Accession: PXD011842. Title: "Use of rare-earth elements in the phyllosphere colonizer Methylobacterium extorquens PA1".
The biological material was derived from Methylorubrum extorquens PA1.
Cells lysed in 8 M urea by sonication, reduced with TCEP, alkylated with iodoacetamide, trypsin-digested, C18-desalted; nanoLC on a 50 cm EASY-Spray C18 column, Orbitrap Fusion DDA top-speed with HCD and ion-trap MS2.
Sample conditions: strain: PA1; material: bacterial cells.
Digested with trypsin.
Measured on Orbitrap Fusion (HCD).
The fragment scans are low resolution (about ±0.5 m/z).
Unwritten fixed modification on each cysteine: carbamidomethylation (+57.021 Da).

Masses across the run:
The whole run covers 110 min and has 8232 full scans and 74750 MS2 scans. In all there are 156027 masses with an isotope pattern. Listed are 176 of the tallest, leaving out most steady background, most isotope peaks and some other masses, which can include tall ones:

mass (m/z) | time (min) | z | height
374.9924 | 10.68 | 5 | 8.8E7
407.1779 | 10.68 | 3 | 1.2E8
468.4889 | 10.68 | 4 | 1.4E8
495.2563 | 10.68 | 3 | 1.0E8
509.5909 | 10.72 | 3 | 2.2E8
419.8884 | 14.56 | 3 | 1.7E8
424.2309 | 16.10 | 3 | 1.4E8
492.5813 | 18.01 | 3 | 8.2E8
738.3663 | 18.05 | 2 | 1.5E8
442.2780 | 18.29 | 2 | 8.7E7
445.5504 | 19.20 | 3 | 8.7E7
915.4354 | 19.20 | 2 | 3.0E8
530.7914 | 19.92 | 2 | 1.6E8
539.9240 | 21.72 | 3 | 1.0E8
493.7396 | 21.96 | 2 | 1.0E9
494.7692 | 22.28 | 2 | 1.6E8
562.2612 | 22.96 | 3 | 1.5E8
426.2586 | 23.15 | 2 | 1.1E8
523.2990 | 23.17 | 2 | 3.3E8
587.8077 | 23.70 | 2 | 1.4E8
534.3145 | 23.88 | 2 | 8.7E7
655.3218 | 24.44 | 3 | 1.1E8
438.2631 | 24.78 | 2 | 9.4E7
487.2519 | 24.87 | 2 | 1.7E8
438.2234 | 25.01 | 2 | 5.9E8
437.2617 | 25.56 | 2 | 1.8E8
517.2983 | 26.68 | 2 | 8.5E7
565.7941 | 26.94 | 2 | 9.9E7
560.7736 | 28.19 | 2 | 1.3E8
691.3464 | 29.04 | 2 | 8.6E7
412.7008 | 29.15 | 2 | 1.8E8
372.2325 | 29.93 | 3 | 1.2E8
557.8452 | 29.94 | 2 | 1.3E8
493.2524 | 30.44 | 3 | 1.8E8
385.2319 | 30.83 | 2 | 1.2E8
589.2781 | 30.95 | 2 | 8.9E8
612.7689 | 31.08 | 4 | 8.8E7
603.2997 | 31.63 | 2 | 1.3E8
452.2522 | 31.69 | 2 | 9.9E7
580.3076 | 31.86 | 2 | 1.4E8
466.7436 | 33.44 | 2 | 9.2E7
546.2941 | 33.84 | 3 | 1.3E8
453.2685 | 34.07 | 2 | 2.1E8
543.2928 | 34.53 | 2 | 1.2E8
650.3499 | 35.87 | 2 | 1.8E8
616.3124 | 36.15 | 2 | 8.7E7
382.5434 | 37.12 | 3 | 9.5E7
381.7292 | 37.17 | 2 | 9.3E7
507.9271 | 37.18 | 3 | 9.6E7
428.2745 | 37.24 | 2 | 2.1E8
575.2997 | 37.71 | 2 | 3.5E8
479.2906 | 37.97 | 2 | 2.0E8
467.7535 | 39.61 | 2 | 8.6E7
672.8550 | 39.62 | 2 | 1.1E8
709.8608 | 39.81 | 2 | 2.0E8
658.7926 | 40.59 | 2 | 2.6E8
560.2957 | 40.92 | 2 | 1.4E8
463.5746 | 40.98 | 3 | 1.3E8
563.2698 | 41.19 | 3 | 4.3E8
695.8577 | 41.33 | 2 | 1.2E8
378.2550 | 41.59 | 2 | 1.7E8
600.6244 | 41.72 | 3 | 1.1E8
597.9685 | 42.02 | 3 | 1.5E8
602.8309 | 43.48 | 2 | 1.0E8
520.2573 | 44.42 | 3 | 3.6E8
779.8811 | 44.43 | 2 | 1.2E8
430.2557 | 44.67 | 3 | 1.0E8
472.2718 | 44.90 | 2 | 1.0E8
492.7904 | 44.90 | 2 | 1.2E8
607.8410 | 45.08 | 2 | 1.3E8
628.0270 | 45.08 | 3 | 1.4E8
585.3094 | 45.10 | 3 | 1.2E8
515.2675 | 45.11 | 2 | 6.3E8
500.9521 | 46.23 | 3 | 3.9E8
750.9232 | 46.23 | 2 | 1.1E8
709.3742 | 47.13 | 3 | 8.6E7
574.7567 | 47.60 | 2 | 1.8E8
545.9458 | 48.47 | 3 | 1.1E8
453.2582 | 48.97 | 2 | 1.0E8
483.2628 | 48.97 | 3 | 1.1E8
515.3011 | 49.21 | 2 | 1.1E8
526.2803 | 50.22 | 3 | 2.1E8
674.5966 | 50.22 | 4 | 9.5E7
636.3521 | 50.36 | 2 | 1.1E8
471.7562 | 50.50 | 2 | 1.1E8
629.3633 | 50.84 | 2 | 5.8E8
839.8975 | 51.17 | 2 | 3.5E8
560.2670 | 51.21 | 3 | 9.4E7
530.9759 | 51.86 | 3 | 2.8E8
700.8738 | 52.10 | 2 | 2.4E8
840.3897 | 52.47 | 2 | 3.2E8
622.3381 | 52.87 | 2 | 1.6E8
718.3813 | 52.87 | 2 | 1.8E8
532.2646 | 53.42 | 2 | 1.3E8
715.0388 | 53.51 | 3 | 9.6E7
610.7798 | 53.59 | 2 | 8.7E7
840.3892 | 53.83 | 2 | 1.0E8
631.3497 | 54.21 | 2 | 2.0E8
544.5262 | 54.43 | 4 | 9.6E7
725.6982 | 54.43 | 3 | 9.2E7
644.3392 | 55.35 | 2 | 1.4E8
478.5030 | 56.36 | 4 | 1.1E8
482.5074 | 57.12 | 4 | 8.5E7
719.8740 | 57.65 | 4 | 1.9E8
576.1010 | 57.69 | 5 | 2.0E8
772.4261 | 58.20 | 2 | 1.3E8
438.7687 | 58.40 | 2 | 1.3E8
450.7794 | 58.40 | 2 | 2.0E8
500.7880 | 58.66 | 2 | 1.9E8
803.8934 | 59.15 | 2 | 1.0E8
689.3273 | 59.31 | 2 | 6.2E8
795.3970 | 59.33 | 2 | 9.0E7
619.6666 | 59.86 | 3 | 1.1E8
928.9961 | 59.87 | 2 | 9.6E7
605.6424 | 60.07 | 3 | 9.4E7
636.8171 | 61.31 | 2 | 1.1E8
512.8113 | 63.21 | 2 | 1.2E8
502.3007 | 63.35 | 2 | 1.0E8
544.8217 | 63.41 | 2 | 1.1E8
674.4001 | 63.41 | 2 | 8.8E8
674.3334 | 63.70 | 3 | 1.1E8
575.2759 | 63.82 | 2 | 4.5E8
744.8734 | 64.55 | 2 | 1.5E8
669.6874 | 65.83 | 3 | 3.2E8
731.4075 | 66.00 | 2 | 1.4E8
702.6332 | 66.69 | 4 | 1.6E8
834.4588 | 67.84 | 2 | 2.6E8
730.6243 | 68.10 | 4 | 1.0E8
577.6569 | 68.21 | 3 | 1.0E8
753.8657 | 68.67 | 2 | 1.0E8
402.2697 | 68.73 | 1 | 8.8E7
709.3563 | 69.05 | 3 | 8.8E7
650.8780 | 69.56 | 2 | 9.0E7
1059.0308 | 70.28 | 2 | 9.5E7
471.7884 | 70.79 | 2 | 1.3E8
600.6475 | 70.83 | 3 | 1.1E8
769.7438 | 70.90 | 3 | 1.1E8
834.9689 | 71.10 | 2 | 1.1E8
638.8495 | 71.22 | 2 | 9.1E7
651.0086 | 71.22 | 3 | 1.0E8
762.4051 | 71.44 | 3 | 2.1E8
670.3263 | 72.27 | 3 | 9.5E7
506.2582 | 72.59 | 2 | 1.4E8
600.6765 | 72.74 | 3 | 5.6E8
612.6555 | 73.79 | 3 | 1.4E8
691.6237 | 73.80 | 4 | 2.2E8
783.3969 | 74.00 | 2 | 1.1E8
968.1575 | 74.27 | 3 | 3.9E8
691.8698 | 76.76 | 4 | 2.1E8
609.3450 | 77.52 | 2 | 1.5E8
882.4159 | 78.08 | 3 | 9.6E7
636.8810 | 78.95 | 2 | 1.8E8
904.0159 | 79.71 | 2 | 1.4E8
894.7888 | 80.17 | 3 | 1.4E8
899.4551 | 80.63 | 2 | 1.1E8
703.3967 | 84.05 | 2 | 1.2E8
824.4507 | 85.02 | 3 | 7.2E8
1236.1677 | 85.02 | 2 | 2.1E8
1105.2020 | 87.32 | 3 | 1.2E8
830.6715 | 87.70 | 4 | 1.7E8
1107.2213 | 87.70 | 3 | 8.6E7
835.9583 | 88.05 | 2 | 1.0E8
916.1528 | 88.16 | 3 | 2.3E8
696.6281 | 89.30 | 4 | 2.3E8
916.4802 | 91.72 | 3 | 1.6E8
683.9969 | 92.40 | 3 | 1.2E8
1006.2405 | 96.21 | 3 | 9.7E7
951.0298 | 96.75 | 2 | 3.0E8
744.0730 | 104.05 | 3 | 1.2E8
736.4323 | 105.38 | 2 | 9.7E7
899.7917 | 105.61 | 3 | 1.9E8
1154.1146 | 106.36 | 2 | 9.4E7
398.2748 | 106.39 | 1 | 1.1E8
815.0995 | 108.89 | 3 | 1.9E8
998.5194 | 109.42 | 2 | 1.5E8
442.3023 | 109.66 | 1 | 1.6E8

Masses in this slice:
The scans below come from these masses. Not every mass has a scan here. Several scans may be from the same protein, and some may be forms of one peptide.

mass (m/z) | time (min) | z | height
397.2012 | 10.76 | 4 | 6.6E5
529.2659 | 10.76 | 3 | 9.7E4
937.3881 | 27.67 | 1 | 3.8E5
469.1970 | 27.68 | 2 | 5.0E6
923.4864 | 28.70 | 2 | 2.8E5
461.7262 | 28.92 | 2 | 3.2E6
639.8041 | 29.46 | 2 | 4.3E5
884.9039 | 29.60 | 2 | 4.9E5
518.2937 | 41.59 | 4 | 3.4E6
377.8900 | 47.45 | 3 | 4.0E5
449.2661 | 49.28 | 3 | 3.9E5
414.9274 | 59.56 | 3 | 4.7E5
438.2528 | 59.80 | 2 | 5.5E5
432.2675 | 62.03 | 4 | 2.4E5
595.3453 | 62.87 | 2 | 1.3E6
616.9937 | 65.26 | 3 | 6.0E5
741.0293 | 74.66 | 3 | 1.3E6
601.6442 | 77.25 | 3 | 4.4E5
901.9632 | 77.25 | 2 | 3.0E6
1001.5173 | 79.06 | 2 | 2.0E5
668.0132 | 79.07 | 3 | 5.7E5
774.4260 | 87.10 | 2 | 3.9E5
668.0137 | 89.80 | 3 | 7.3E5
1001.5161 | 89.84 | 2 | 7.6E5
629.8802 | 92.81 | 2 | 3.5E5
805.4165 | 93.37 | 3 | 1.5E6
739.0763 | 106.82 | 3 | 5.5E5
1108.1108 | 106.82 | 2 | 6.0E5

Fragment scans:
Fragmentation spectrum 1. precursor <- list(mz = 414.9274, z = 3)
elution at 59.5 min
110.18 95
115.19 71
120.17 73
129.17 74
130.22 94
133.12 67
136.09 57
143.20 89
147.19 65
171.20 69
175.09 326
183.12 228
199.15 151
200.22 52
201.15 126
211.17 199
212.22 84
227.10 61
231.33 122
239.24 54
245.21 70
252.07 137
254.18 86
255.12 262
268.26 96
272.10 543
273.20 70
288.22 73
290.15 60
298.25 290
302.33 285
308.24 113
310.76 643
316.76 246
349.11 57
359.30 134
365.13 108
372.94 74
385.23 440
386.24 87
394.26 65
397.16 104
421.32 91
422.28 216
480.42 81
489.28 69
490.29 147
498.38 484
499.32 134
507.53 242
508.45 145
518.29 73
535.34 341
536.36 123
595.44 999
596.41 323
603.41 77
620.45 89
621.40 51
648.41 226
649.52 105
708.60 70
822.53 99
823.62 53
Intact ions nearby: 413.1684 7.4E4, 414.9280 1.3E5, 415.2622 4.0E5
Assignments:
- imm. H, 110.18
- b2, 171.20
- y1, 175.09
- b4²⁺, 211.17
- y2-H2O, 254.18
- b5²⁺, 268.26
- y2, 272.10
- y5²⁺, 298.25
- y3, 385.23
- y3 isotope, 386.24
- b4, 421.32
- y8²⁺ or y4-H2O, 480.42
- y4, 498.38
- y4 isotope, 499.32
- b5-NH3, 518.29
- b5, 535.34
- b5 isotope, 536.36
- y5, 595.44
- y5 isotope, 596.41
- b6, 648.41
- b6 isotope, 649.52
- y6, 708.60
- y7, 822.53
- y7 isotope, 823.62
Leading candidate: LGLHNIPLIPR
ID confidence: 0.99
Protein: Putative ubiquinone biosynthesis protein (TK0001_4667, A0A2N9AVB1, Methylorubrum extorquens)

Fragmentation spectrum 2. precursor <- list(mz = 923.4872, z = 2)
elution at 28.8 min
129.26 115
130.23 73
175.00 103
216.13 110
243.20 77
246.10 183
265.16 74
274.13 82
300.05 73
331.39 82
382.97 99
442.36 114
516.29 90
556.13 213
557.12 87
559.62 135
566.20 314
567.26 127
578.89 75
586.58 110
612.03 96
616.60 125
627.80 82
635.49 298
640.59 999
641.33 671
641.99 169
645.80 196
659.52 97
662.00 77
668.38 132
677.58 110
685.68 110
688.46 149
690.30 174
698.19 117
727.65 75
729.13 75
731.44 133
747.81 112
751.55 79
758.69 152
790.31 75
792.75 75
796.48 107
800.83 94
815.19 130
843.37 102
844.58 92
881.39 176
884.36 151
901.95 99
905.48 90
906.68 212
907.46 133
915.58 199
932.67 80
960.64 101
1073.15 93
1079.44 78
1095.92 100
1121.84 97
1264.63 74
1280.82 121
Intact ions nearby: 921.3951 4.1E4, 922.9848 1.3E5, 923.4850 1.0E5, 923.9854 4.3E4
Assignments: no assignments
Leading candidate: unidentified

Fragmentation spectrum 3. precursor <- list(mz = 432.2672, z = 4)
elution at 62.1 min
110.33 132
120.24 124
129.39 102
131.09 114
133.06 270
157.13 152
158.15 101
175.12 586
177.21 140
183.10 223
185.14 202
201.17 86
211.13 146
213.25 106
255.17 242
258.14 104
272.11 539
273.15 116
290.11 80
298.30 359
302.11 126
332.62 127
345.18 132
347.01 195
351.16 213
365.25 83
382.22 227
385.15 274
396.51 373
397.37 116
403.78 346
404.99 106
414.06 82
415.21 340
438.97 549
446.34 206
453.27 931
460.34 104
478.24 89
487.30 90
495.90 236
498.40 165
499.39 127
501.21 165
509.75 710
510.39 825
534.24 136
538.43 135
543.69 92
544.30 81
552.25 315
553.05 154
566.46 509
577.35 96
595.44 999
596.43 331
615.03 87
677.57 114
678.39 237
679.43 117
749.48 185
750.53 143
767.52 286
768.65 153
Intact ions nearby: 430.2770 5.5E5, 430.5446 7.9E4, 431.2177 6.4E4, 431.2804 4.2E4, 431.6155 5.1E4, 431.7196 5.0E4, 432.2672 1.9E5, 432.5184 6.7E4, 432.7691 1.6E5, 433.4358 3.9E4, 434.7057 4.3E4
Against scan 1, this peptide measures about 483.28 Da heavier. The peaks in common include scan 1's y1, y2, y3, y4, y5 and y5²⁺. Moved by the same mass, divided by the ion's charge: scan 1's b4²⁺ to 453.27 (b8²⁺ here), b5²⁺ to 509.75 (b9²⁺ here).
Assignments:
- y1-H2O, 157.13
- y1, 175.12
- a2, 185.14
- b2, 213.25
- y2-NH3, 255.17
- y2, 272.11
- b5-H2O²⁺, 290.11
- y5²⁺, 298.30
- y3, 385.15
- y11³⁺, 415.21
- b8²⁺, 453.27
- y4, 498.40
- b9²⁺, 509.75
- b10²⁺, 566.46
- y5-H2O, 577.35
- y5, 595.44
- y5 isotope, 596.43
- b11²⁺, 615.03
- b7, 767.52
- b7 isotope, 768.65
Leading candidate: IVDRLGLHNIPLIPR
ID confidence: 0.99
Protein: Putative ubiquinone biosynthesis protein (TK0001_4667, A0A2N9AVB1, Methylorubrum extorquens)

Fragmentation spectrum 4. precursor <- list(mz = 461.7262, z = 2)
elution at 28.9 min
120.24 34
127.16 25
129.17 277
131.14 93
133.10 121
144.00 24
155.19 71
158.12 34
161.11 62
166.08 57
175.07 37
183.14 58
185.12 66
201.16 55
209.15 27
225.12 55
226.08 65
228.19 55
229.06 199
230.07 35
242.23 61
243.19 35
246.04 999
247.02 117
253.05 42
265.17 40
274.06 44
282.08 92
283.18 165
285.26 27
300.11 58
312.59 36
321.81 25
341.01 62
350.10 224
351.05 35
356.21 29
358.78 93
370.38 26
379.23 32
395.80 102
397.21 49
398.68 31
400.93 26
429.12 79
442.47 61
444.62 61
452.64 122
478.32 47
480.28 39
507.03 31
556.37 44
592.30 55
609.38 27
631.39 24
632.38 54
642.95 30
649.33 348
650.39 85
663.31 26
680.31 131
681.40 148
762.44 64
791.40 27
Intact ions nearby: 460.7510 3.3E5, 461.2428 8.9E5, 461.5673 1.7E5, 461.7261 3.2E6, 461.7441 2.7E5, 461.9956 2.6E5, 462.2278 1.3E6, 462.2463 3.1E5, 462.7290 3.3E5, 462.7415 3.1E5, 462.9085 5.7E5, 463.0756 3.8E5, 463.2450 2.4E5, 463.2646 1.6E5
Assignments:
- a1, 133.10
- y1, 166.08
- a2, 246.04
- y2, 253.05
- b2, 274.06
- y3, 350.10
- y3 isotope, 351.05
- precursor-H2O²⁺, 452.64
- y4, 478.32
- y5, 592.30
- y6-H2O, 631.39
- y6, 649.33
- y6 isotope, 650.39
- y7, 762.44
Leading candidate: CIGNKPSF
ID confidence: 0.99
Protein: Uncharacterized protein (BK022_12145, A0A1S1P5C6, Methylorubrum extorquens)

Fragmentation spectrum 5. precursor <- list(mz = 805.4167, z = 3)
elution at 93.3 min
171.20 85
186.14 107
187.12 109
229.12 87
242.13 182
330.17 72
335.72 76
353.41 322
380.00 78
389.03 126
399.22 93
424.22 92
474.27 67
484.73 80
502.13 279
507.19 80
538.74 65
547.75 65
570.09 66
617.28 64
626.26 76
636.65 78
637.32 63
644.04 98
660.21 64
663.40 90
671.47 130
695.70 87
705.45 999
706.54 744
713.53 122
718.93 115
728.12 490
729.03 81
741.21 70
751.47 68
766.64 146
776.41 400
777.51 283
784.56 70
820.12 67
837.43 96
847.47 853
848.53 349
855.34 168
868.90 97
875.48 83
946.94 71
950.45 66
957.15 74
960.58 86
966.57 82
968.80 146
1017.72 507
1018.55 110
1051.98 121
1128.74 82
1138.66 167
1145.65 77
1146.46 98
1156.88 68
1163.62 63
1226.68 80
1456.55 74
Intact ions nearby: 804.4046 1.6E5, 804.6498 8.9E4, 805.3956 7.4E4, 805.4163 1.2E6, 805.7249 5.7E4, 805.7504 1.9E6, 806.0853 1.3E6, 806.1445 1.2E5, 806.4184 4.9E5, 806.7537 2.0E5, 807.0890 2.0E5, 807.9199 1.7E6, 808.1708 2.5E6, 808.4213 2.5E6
Assignments:
- b2, 229.12
- y6²⁺, 353.41
- y7²⁺, 389.03
- a5, 474.27
- b5, 502.13
- y4, 507.19
- b12-H2O²⁺, 570.09
- b13-H2O²⁺, 626.26
- y6, 705.45
- b7, 713.53
- b15-H2O²⁺, 718.93
- b15²⁺, 728.12
- y7, 776.41
- b17²⁺, 820.12
- b9-H2O, 837.43
- y8, 847.47
- y8 isotope, 848.53
- b9, 855.34
- b10-H2O, 950.45
- y19²⁺, 957.15
- y9, 960.58
- y10, 1017.72
- y10 isotope, 1018.55
- b12-H2O, 1138.66
- y11, 1145.65
Leading candidate: LDGTDPNAALTSLQGLAAPTNAFR
ID confidence: 0.99
Protein: Tetratricopeptide repeat protein (KEC54_22720, A0AAX3WFA1, Methylorubrum extorquens)

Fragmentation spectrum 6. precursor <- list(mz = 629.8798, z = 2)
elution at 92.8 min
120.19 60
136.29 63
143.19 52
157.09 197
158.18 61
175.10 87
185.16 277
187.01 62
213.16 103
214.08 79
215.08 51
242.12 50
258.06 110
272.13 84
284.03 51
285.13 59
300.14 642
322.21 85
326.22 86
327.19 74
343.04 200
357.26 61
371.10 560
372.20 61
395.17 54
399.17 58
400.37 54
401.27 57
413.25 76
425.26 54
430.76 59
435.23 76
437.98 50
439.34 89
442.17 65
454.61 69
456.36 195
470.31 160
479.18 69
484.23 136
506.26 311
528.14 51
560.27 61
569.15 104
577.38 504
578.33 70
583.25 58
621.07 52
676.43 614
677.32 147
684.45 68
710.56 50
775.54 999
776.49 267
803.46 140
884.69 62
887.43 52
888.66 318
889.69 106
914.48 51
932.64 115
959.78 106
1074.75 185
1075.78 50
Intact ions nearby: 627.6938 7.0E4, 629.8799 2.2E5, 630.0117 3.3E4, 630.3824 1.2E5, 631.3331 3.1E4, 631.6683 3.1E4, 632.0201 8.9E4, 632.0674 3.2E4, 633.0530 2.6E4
Assignments:
- imm. F, 120.19
- a2 or y1-H2O, 157.09
- y1, 175.10
- b2, 185.16
- a3, 272.13
- b3, 300.14
- y2, 322.21
- a4, 343.04
- b4, 371.10
- b4 isotope, 372.20
- y3, 435.23
- a5, 456.36
- b5, 484.23
- y4, 506.26
- y5-NH3, 560.27
- y5, 577.38
- y5 isotope, 578.33
- b6, 583.25
- precursor-H2O²⁺, 621.07
- y6, 676.43
- y6 isotope, 677.32
- y7, 775.54
- y7 isotope, 776.49
- y8, 888.66
- y8 isotope, 889.69
- y9, 959.78
- y10, 1074.75
- y10 isotope, 1075.78
Leading candidate: LADAIVVAALFR
ID confidence: 0.99
Protein: Putative glutamate--cysteine ligase 2 (KEC54_22735, A0AAX3WE80, Methylorubrum extorquens)

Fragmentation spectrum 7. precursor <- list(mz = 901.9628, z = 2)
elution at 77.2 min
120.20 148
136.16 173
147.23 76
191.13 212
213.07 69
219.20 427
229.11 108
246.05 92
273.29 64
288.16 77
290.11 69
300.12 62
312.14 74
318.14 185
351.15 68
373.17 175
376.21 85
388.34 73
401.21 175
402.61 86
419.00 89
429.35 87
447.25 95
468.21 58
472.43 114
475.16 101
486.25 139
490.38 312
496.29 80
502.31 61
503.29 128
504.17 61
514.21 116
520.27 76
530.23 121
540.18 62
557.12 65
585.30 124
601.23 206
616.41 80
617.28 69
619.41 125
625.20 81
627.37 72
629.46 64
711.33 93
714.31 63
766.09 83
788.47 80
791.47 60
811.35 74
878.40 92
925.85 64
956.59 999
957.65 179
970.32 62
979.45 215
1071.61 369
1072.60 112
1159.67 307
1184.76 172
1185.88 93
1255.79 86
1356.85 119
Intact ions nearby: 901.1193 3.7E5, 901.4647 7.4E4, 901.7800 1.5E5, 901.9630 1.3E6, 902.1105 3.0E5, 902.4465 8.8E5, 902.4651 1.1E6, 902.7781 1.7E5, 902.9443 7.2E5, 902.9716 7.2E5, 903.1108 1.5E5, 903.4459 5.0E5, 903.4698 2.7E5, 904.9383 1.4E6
Assignments:
- imm. F, 120.20
- y1, 147.23
- a2, 191.13
- b2, 219.20
- b3, 318.14
- y4, 388.34
- b4-H2O, 429.35
- b4, 447.25
- y5-NH3, 486.25
- y5, 503.29
- a5, 520.27
- b5-H2O, 530.23
- b6-H2O, 601.23
- y6, 616.41
- b6, 619.41
- b7-H2O, 714.31
- y9, 956.59
- y9 isotope, 957.65
- y10, 1071.61
- y10 isotope, 1072.60
- a11, 1159.67
- y11, 1184.76
- y11 isotope, 1185.88
- y12, 1255.79
- y13, 1356.85
Leading candidate: AFVETALDPENLDAAVK
ID confidence: 0.99
Protein: DUF883 family protein (KEC54_08950, A0AAX3WJ93, Methylorubrum extorquens)

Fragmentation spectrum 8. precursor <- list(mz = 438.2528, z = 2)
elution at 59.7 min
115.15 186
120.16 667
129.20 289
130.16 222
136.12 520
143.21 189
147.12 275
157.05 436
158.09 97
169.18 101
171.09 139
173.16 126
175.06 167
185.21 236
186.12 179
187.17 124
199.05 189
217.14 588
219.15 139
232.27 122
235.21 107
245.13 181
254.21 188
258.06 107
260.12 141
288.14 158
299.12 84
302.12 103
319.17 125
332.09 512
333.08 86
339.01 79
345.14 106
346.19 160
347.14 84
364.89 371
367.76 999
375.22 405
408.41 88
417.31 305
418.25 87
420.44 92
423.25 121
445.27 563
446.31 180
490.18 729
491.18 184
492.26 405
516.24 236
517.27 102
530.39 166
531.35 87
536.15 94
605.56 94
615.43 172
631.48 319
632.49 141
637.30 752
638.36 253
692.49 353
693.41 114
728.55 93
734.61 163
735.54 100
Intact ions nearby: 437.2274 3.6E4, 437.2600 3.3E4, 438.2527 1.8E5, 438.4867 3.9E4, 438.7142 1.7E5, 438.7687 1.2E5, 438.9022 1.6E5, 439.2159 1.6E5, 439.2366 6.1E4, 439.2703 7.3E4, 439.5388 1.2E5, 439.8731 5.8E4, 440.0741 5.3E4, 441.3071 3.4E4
Assignments:
- y1-H2O, 157.05
- y1, 175.06
- a2, 217.14
- b2, 245.13
- y2, 288.14
- b3, 346.19
- y6²⁺, 364.89
- y3, 417.31
- y3 isotope, 418.25
- y4, 530.39
- y5, 631.48
- y5 isotope, 632.49
- y6, 728.55
Leading candidate: FPTLELR
ID confidence: 0.90
Protein: Putative glutamate--cysteine ligase 2 (KEC54_22735, A0AAX3WE80, Methylorubrum extorquens)

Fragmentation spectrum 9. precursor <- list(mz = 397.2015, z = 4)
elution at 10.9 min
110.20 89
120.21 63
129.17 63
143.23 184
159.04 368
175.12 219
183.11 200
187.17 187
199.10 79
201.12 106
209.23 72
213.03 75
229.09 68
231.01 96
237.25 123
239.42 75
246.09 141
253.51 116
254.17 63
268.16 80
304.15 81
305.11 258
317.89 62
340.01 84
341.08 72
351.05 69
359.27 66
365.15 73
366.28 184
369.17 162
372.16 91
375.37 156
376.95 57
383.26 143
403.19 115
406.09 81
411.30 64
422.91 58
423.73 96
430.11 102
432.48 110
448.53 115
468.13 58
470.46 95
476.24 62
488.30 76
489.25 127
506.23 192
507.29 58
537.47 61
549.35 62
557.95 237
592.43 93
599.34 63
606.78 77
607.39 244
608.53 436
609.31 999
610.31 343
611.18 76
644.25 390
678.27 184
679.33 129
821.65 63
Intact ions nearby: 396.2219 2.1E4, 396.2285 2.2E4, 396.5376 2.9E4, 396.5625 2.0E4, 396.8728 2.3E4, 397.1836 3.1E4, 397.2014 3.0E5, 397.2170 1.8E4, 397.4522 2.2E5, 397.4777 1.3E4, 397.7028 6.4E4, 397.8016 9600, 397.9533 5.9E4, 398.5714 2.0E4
Assignments:
- imm. H, 110.20
- y1, 175.12
- a2, 201.12
- y2, 246.09
- b6²⁺ or y5²⁺, 305.11
- y3, 383.26
- y10³⁺, 406.09
- y7²⁺, 411.30
- y8²⁺ or b9²⁺, 489.25
- y9²⁺, 557.95
- y10-H2O²⁺, 599.34
- y10²⁺, 608.53
- y5 or b6, 609.31
- y11²⁺, 644.25
Leading candidate: LDAATHRPDPEHAR
ID confidence: 0.99
Protein: ABC transporter substrate-binding protein (KEC54_25830, A0AAX3WGT4, Methylorubrum extorquens)

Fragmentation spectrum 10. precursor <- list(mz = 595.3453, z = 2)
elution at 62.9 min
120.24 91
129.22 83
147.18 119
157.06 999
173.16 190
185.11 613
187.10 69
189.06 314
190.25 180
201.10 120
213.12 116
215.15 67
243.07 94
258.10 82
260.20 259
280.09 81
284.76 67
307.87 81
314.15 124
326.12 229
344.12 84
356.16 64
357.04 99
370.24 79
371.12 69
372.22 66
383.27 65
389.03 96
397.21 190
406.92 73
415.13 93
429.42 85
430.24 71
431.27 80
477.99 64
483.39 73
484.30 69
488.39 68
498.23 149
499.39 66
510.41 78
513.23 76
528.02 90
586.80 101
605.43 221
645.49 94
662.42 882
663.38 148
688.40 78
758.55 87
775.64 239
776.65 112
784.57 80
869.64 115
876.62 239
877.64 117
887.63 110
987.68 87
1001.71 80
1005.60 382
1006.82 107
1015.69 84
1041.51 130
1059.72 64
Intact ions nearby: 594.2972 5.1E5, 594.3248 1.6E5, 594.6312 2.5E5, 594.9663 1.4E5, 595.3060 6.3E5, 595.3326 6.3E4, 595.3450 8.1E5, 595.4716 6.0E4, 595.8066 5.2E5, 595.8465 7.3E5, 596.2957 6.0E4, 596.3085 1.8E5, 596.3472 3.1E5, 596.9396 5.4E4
Assignments:
- imm. F, 120.24
- y1-H2O, 129.22
- y1, 147.18
- a2, 157.06
- b2, 185.11
- y2, 260.20
- b3, 314.15
- b4-H2O, 397.21
- b4, 415.13
- b5-H2O, 510.41
- y5, 605.43
- y6, 662.42
- y6 isotope, 663.38
- y7, 775.64
- y7 isotope, 776.65
- y8, 876.62
- y8 isotope, 877.64
- y9, 1005.60
Leading candidate: AIETLGPTFIK
ID confidence: 0.99
Protein: Putative ubiquinone biosynthesis protein (TK0001_4667, A0A2N9AVB1, Methylorubrum extorquens)

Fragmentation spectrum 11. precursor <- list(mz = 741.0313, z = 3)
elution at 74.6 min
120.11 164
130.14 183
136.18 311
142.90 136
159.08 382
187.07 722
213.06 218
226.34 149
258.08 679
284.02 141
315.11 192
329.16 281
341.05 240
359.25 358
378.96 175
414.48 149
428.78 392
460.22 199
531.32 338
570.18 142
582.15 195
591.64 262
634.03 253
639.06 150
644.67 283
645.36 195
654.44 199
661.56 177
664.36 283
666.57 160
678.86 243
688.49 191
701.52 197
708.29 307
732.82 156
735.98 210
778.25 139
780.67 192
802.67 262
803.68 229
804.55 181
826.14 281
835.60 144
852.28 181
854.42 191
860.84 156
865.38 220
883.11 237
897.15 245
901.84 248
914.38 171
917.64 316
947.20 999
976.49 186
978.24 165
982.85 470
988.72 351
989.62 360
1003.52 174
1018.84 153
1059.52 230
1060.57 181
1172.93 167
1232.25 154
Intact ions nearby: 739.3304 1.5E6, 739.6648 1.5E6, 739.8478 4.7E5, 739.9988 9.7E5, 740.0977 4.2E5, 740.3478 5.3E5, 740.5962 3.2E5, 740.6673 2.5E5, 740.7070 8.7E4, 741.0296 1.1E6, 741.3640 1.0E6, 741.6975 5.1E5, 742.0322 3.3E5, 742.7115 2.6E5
Assignments:
- imm. Y, 136.18
- a2, 159.08
- b2, 187.07
- b3, 258.08
- b4, 329.16
- y3, 359.25
- y5, 531.32
- b12²⁺, 582.15
- y7, 701.52
- y14²⁺, 708.29
- y8, 802.67
- b19-H2O²⁺, 865.38
- y17²⁺, 883.11
- y9, 917.64
- y19²⁺, 947.20
- y20²⁺, 982.85
- y10, 988.72
- y11, 1059.52
- y11 isotope, 1060.57
Leading candidate: DAAAGADAYDKLAADTGIGDALR
ID confidence: 0.99
Protein: Tetratricopeptide repeat protein (KEC54_22720, A0AAX3WFA1, Methylorubrum extorquens)

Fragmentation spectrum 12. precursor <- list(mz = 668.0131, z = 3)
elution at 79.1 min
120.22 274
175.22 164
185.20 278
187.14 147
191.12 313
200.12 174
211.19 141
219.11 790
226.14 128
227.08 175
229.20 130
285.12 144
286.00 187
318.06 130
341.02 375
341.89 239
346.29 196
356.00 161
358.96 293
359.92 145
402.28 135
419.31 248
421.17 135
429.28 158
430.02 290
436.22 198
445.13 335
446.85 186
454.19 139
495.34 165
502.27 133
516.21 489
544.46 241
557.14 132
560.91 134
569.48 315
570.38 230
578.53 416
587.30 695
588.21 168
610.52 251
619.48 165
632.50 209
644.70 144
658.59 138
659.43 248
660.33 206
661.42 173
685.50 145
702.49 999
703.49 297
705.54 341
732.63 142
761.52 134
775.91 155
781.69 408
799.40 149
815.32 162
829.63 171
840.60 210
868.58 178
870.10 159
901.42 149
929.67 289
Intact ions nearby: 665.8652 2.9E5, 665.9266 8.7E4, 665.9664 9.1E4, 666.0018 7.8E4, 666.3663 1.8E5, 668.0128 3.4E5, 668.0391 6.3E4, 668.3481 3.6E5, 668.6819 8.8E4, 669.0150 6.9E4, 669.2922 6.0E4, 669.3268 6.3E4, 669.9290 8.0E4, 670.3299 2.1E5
Relative to scan 7, this peptide measures about 199.11 Da heavier. Shared peaks include scan 7's b2, b3 and b6. Moved by the same mass: scan 7's y1 to 346.29 (y2 here), y4 to 587.30 (y5 here), y5 to 702.49 (y6 here), y6 to 815.32 (y7 here).
Assignments:
- imm. F, 120.22
- y1, 175.22
- a2, 191.12
- b2, 219.11
- b3, 318.06
- y2, 346.29
- b4-H2O, 429.28
- y3, 445.13
- y4, 516.21
- y10-H2O²⁺ or y5-H2O, 569.48
- y10²⁺, 578.53
- y5, 587.30
- y5 isotope, 588.21
- b6, 619.48
- y6, 702.49
- y6 isotope, 703.49
- y7, 815.32
- y8, 929.67
Leading candidate: AFVETALDPENLDAAVK[Carbamyl]R
ID confidence: 0.90
Protein: DUF883 family protein (KEC54_08950, A0AAX3WJ93, Methylorubrum extorquens)

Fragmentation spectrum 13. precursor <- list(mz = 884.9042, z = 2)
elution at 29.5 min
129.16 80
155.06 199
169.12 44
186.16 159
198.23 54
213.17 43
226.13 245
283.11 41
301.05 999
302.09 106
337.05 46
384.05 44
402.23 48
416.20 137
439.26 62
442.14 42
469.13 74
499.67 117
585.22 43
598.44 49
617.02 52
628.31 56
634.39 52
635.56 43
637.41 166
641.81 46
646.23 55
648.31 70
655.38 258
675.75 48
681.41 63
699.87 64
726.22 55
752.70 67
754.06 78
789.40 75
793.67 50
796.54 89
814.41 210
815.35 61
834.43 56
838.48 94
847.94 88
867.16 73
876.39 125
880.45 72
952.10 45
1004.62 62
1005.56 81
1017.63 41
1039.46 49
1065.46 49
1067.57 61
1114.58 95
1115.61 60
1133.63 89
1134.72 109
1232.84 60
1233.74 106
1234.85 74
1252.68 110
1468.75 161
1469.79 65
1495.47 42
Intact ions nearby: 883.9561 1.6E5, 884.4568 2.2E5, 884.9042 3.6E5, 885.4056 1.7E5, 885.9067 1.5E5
Assignments:
- y2-H2O, 129.16
- y3-H2O, 186.16
- y4, 301.05
- b4, 402.23
- y5, 416.20
- y7-H2O, 628.31
- b7-H2O, 637.41
- y7, 646.23
- b7, 655.38
- y18²⁺, 834.43
- b18-H2O²⁺, 838.48
- y11, 1017.63
- y12, 1114.58
- y12 isotope, 1115.61
- b13, 1252.68
- b15, 1468.75
- b15 isotope, 1469.79
Leading candidate: TDGKPGVPAQGDETDPGAG
ID confidence: 0.99
Protein: Uncharacterized protein (KEC54_04865, A0AAX3WJR0, Methylorubrum extorquens)

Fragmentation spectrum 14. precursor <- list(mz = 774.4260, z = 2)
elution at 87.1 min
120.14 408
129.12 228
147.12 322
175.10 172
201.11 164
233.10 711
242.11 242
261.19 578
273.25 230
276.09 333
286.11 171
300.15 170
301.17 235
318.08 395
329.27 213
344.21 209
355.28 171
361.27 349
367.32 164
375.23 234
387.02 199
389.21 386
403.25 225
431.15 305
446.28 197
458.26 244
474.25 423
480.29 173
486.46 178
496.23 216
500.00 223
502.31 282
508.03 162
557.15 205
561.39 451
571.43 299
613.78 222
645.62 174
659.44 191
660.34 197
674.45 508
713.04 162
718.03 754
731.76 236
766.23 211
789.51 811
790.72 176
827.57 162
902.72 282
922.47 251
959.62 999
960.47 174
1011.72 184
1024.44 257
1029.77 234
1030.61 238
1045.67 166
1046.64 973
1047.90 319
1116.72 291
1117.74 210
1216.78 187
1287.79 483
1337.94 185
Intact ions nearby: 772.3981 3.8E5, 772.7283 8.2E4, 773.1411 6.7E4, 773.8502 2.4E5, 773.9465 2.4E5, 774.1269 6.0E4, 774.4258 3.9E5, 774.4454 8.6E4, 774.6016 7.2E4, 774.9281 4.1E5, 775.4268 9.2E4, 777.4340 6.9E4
Assignments:
- imm. F, 120.14
- y1, 175.10
- a2, 233.10
- b2, 261.19
- a4, 361.27
- y3, 375.23
- b4, 389.21
- y4, 446.28
- y9²⁺, 480.29
- b5, 502.31
- y5, 561.39
- b6-H2O, 571.43
- y6, 674.45
- y14²⁺, 718.03
- y7, 789.51
- y8, 902.72
- y9, 959.62
- y9 isotope, 960.47
- y10, 1046.64
- y12, 1216.78
- y13, 1287.79
Leading candidate: LFAGLSGLDLDATVR
ID confidence: 0.99
Protein: ABC transporter substrate-binding protein (KEC54_25830, A0AAX3WGT4, Methylorubrum extorquens)

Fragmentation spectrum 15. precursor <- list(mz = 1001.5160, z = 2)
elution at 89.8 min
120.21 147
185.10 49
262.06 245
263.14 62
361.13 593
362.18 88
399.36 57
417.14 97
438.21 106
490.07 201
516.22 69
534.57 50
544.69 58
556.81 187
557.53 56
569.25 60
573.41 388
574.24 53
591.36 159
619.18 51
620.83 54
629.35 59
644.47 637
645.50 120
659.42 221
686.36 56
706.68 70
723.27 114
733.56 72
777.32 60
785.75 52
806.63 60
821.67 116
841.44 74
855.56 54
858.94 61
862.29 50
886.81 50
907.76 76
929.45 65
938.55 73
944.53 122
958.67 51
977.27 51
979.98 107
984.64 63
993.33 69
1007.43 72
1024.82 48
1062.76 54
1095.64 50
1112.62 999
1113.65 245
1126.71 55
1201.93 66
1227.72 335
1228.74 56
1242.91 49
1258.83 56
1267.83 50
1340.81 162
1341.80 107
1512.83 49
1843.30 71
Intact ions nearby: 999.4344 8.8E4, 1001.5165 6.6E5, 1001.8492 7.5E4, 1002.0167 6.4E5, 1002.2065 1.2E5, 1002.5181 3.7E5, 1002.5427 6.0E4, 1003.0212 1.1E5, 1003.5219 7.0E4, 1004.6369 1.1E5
Assignments:
- imm. F, 120.21
- b2, 262.06
- b3, 361.13
- b3 isotope, 362.18
- b4, 490.07
- y10²⁺, 556.81
- b5-H2O, 573.41
- b5-H2O isotope, 574.24
- b5, 591.36
- b6-H2O, 644.47
- b6-H2O isotope, 645.50
- y6, 659.42
- y13²⁺, 706.68
- y15²⁺, 821.67
- y17²⁺, 944.53
- y10-NH3, 1095.64
- y10, 1112.62
- y10 isotope, 1113.65
- y11, 1227.72
- y11 isotope, 1228.74
- y12, 1340.81
- y12 isotope, 1341.80
Leading candidate: [Carbamyl]-AFVETALDPENLDAAVKR
ID confidence: 0.90
Protein: DUF883 family protein (KEC54_08950, A0AAX3WJ93, Methylorubrum extorquens)

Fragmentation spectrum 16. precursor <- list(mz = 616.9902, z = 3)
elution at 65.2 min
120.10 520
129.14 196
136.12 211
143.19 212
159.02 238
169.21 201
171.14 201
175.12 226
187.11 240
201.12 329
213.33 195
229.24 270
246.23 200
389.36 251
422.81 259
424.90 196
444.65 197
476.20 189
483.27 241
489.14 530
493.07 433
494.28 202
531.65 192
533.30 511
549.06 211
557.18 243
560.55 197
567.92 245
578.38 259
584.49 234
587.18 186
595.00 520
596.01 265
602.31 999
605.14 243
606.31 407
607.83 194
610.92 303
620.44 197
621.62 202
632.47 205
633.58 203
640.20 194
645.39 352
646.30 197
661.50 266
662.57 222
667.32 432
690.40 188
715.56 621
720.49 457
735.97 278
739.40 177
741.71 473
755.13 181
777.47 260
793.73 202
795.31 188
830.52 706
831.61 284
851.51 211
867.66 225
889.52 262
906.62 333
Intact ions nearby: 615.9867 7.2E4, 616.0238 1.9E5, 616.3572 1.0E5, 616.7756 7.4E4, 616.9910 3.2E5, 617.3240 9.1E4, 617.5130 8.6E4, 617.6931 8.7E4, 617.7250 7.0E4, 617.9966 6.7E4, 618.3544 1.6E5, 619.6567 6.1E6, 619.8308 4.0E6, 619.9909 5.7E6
Assignments:
- y1, 175.12
- y2, 246.23
- b8²⁺, 389.36
- b5-NH3, 476.20
- y4, 489.14
- b5, 493.07
- b11²⁺, 567.92
- y5, 602.31
- b6, 606.31
- y6, 715.56
- b7, 720.49
- b8, 777.47
- y7, 830.52
- y7 isotope, 831.61
- b9, 906.62
Leading candidate: HLANGLNGELDLLNEAR
ID confidence: 0.99
Protein: Putative ubiquinone biosynthesis protein (TK0001_4667, A0A2N9AVB1, Methylorubrum extorquens)

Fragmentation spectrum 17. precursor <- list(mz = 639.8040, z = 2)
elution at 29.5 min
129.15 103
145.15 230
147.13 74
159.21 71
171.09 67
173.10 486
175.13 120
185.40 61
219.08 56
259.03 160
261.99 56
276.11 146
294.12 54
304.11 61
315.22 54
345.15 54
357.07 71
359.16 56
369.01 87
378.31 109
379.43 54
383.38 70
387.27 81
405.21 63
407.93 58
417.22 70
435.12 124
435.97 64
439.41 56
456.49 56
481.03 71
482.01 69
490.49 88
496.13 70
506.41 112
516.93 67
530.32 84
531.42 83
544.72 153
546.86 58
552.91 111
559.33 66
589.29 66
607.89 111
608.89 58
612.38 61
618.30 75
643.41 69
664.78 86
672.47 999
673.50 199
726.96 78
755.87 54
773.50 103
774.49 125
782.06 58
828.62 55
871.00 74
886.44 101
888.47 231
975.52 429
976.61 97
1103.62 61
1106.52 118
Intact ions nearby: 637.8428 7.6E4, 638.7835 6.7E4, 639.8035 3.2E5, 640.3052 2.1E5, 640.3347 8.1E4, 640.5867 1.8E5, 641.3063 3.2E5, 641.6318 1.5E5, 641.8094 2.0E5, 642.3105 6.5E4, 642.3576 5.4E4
Assignments:
- a2, 145.15
- b2, 173.10
- y1, 175.13
- y2 or a3, 276.11
- b3, 304.11
- y7-H2O²⁺, 378.31
- y3-H2O or y7²⁺, 387.27
- y3, 405.21
- b5, 506.41
- y6, 672.47
- y6 isotope, 673.50
- y7, 773.50
- y8, 888.47
- y9, 975.52
- y9 isotope, 976.61
- y10, 1106.52
Leading candidate: TAMSDTPAVETR
ID confidence: 0.99
Protein: ATPase (KEC54_03560, A0AAX3WGT6, Methylorubrum extorquens)

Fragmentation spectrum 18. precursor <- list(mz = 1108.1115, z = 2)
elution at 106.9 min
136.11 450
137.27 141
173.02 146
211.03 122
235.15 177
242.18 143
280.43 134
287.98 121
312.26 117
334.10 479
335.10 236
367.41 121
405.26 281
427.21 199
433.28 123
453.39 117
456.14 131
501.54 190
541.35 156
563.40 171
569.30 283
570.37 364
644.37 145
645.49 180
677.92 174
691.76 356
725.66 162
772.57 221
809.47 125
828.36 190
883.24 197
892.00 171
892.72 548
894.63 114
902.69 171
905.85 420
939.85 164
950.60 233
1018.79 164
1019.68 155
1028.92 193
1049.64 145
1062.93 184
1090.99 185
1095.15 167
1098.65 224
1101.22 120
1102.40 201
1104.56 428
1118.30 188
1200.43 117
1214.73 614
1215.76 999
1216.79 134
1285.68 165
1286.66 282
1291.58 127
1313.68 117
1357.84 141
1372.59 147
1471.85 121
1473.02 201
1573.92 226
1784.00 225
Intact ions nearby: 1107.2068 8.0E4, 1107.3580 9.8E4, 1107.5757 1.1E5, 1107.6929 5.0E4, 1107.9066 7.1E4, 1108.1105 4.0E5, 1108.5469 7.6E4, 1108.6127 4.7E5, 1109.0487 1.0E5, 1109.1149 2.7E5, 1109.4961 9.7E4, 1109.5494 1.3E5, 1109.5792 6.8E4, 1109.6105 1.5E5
Assignments:
- imm. Y, 136.11
- b3, 334.10
- a4, 405.26
- b4, 433.28
- y5, 563.40
- y18²⁺, 892.00
- y9, 905.85
- y10, 1018.79
- b11, 1098.65
- y12, 1214.73
- y13, 1285.68
- y15, 1471.85
Leading candidate: LGYVPLTDAAPVIAAAELGFAR
ID confidence: 0.90
Protein: ABC transporter substrate-binding protein (KEC54_25830, A0AAX3WGT4, Methylorubrum extorquens)

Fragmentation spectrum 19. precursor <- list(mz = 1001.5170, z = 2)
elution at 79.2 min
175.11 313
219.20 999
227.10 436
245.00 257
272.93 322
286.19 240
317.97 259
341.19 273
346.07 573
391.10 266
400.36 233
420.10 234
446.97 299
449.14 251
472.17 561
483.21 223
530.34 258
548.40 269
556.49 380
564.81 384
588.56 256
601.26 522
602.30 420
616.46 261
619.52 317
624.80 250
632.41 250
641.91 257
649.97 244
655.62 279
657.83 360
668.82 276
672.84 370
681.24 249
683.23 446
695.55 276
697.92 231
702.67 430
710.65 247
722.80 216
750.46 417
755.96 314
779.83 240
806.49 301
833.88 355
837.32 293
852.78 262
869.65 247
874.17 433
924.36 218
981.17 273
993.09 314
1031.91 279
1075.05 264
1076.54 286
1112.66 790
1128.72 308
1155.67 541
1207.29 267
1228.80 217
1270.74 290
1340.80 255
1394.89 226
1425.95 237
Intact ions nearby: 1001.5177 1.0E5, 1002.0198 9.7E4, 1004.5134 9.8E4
Same neutral mass as scan 12, in a different charge state and at about the same time. Shared peaks include that scan's b2, b6, y1, y2 and y6.
Assignments:
- y1, 175.11
- b2, 219.20
- y2, 346.07
- b5-H2O, 530.34
- b5, 548.40
- b6-H2O, 601.26
- b6, 619.52
- y6, 702.67
- y10, 1155.67
- y11, 1270.74
Leading candidate: AFVETALDPENLDAAVK[Carbamyl]R
ID confidence: 0.90
Protein: DUF883 family protein (KEC54_08950, A0AAX3WJ93, Methylorubrum extorquens)

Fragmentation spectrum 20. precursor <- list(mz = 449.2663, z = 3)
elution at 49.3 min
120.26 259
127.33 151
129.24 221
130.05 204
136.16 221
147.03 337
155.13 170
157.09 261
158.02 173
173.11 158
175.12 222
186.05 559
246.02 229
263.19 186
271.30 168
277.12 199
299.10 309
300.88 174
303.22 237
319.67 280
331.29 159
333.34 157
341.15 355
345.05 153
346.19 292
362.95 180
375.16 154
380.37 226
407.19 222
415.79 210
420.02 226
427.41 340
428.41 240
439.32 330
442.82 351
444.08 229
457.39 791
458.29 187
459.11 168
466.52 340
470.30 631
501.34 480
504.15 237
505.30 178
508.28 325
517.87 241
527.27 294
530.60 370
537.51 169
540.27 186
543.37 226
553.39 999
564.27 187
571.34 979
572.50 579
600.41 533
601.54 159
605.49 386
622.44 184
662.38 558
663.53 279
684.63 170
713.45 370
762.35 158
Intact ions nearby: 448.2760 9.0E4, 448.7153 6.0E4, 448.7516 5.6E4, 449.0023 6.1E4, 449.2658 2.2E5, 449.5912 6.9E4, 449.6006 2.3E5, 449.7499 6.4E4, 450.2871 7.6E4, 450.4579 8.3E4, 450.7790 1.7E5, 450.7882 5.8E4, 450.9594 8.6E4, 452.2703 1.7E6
Relative to scan 10, this peptide measures about 156.10 Da heavier. The peaks in common include scan 10's y1, y5 and y6. Moved by the same mass: scan 10's b2 to 341.15 (b3 here), b4 to 571.34 (b5 here).
Assignments:
- y1, 147.03
- y5²⁺, 303.22
- b3, 341.15
- y3, 407.19
- b8²⁺, 420.02
- b4 or b9²⁺, 470.30
- y4, 508.28
- b5, 571.34
- b11²⁺, 600.41
- y5, 605.49
- y6, 662.38
- y6 isotope, 663.53
Leading candidate: RAIETLGPTFIK
ID confidence: 0.99
Protein: Putative ubiquinone biosynthesis protein (TK0001_4667, A0A2N9AVB1, Methylorubrum extorquens)

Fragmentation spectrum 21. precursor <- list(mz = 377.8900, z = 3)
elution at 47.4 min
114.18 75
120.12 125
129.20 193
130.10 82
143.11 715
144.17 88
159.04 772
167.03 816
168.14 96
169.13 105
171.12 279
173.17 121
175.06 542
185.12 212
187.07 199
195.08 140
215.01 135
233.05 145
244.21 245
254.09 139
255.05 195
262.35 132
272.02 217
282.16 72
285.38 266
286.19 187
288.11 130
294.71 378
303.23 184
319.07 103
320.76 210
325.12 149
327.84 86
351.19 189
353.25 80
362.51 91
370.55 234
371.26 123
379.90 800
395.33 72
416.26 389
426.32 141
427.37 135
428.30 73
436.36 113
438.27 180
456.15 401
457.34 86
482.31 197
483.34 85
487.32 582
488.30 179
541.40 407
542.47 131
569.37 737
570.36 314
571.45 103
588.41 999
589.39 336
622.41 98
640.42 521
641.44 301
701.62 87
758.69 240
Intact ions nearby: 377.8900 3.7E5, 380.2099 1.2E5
Assignments:
- y1, 175.06
- a2, 233.05
- y4²⁺, 244.21
- y5²⁺, 294.71
- y2, 303.23
- y6²⁺, 351.19
- y7²⁺, 379.90
- y3, 416.26
- y8²⁺, 436.36
- y4, 487.32
- y4 isotope, 488.30
- y5, 588.41
- y5 isotope, 589.39
Leading candidate: EMLGLTALKR
ID confidence: 0.99
Protein: Tetratricopeptide repeat protein (KEC54_22720, A0AAX3WFA1, Methylorubrum extorquens)

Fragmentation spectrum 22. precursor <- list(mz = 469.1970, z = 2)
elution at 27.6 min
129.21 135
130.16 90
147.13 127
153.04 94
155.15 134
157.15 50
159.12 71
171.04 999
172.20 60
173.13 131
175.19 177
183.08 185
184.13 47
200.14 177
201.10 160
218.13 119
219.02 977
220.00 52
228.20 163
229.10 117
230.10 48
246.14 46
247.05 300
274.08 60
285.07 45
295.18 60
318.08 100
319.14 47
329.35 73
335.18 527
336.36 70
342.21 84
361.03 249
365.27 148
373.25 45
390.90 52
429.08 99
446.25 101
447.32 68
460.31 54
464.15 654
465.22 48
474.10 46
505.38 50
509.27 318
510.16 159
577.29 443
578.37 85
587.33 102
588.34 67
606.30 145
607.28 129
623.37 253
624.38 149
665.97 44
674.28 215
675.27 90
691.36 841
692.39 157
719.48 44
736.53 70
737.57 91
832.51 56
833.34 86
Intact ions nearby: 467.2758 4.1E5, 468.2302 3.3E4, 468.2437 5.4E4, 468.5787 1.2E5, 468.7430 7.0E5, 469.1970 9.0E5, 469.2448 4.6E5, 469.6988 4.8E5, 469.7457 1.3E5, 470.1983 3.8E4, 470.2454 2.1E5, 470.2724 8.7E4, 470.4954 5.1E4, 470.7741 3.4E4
Assignments:
- y1-H2O, 157.15
- y1, 175.19
- a2, 219.02
- b2, 247.05
- y2, 335.18
- b3, 361.03
- a4 or y3-H2O, 446.25
- precursor-H2O²⁺, 460.31
- y3, 464.15
- y3 isotope, 465.22
- b4, 474.10
- y4, 577.29
- y4 isotope, 578.37
- y5-NH3, 674.28
- y5-NH3 isotope, 675.27
- y5, 691.36
- y5 isotope, 692.39
Leading candidate: DMNIECR
ID confidence: 0.99
Protein: Uncharacterized protein (BK022_12145, A0A1S1P5C6, Methylorubrum extorquens)

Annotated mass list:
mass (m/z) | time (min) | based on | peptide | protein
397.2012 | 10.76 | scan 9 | LDAATHRPDPEHAR | ABC transporter substrate-binding protein (A0AAX3WGT4)
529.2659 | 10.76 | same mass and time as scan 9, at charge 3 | LDAATHRPDPEHAR | ABC transporter substrate-binding protein (A0AAX3WGT4)
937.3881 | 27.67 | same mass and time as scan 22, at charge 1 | DMNIECR | Uncharacterized protein (A0A1S1P5C6)
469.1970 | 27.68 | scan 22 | DMNIECR | Uncharacterized protein (A0A1S1P5C6)
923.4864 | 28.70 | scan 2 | unknown | -
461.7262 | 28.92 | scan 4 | CIGNKPSF | Uncharacterized protein (A0A1S1P5C6)
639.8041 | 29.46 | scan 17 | TAMSDTPAVETR | ATPase (A0AAX3WGT6)
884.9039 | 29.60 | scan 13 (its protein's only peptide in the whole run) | TDGKPGVPAQGDETDPGAG | Uncharacterized protein (A0AAX3WJR0) (rests on one peptide)
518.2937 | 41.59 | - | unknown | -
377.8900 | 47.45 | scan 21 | EMLGLTALKR | Tetratricopeptide repeat protein (A0AAX3WFA1)
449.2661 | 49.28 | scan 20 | RAIETLGPTFIK | Putative ubiquinone biosynthesis protein (A0A2N9AVB1)
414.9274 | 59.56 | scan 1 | LGLHNIPLIPR | Putative ubiquinone biosynthesis protein (A0A2N9AVB1)
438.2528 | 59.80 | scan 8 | FPTLELR | Putative glutamate--cysteine ligase 2 (A0AAX3WE80)
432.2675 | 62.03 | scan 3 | IVDRLGLHNIPLIPR | Putative ubiquinone biosynthesis protein (A0A2N9AVB1)
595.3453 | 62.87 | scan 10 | AIETLGPTFIK | Putative ubiquinone biosynthesis protein (A0A2N9AVB1)
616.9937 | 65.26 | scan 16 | HLANGLNGELDLLNEAR | Putative ubiquinone biosynthesis protein (A0A2N9AVB1)
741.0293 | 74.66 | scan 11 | DAAAGADAYDKLAADTGIGDALR | Tetratricopeptide repeat protein (A0AAX3WFA1)
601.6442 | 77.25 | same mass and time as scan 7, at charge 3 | AFVETALDPENLDAAVK | DUF883 family protein (A0AAX3WJ93)
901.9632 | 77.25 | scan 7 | AFVETALDPENLDAAVK | DUF883 family protein (A0AAX3WJ93)
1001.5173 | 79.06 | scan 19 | AFVETALDPENLDAAVK[Carbamyl]R | DUF883 family protein (A0AAX3WJ93)
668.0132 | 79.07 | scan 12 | AFVETALDPENLDAAVK[Carbamyl]R | DUF883 family protein (A0AAX3WJ93)
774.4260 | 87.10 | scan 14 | LFAGLSGLDLDATVR | ABC transporter substrate-binding protein (A0AAX3WGT4)
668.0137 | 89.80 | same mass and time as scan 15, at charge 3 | [Carbamyl]-AFVETALDPENLDAAVKR | DUF883 family protein (A0AAX3WJ93)
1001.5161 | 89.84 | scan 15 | [Carbamyl]-AFVETALDPENLDAAVKR | DUF883 family protein (A0AAX3WJ93)
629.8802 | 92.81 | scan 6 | LADAIVVAALFR | Putative glutamate--cysteine ligase 2 (A0AAX3WE80)
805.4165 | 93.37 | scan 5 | LDGTDPNAALTSLQGLAAPTNAFR | Tetratricopeptide repeat protein (A0AAX3WFA1)
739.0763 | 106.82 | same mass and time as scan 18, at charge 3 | LGYVPLTDAAPVIAAAELGFAR | ABC transporter substrate-binding protein (A0AAX3WGT4)
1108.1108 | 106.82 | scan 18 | LGYVPLTDAAPVIAAAELGFAR | ABC transporter substrate-binding protein (A0AAX3WGT4)

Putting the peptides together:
- Scans 1, 3, 10, 16 and 20: 5 peptides of Putative ubiquinone biosynthesis protein (TK0001_4667, A0A2N9AVB1, Methylorubrum extorquens). These scans cover residues 43-57, 75-86 and 209-225 of its 556 residues.
- Scans 4 and 22: 2 peptides of Uncharacterized protein (BK022_12145, A0A1S1P5C6, Methylorubrum extorquens). These scans cover residues 37-43 and 70-77 of its 77 residues.
- Scans 5, 11 and 21: 3 peptides of Tetratricopeptide repeat protein (KEC54_22720, A0AAX3WFA1, Methylorubrum extorquens). These scans cover residues 109-131, 143-166 and 171-180 of its 236 residues.
- Scans 6 and 8: 2 peptides of Putative glutamate--cysteine ligase 2 (KEC54_22735, A0AAX3WE80, Methylorubrum extorquens). These scans cover residues 226-232 and 240-251 of its 374 residues.
- Scans 7, 12, 15 and 19: 2 peptides of DUF883 family protein (KEC54_08950, A0AAX3WJ93, Methylorubrum extorquens). These scans cover residues 216-233 of its 282 residues.
- Scans 9, 14 and 18: 3 peptides of ABC transporter substrate-binding protein (KEC54_25830, A0AAX3WGT4, Methylorubrum extorquens). These scans cover residues 5-26, 144-158 and 288-301 of its 338 residues.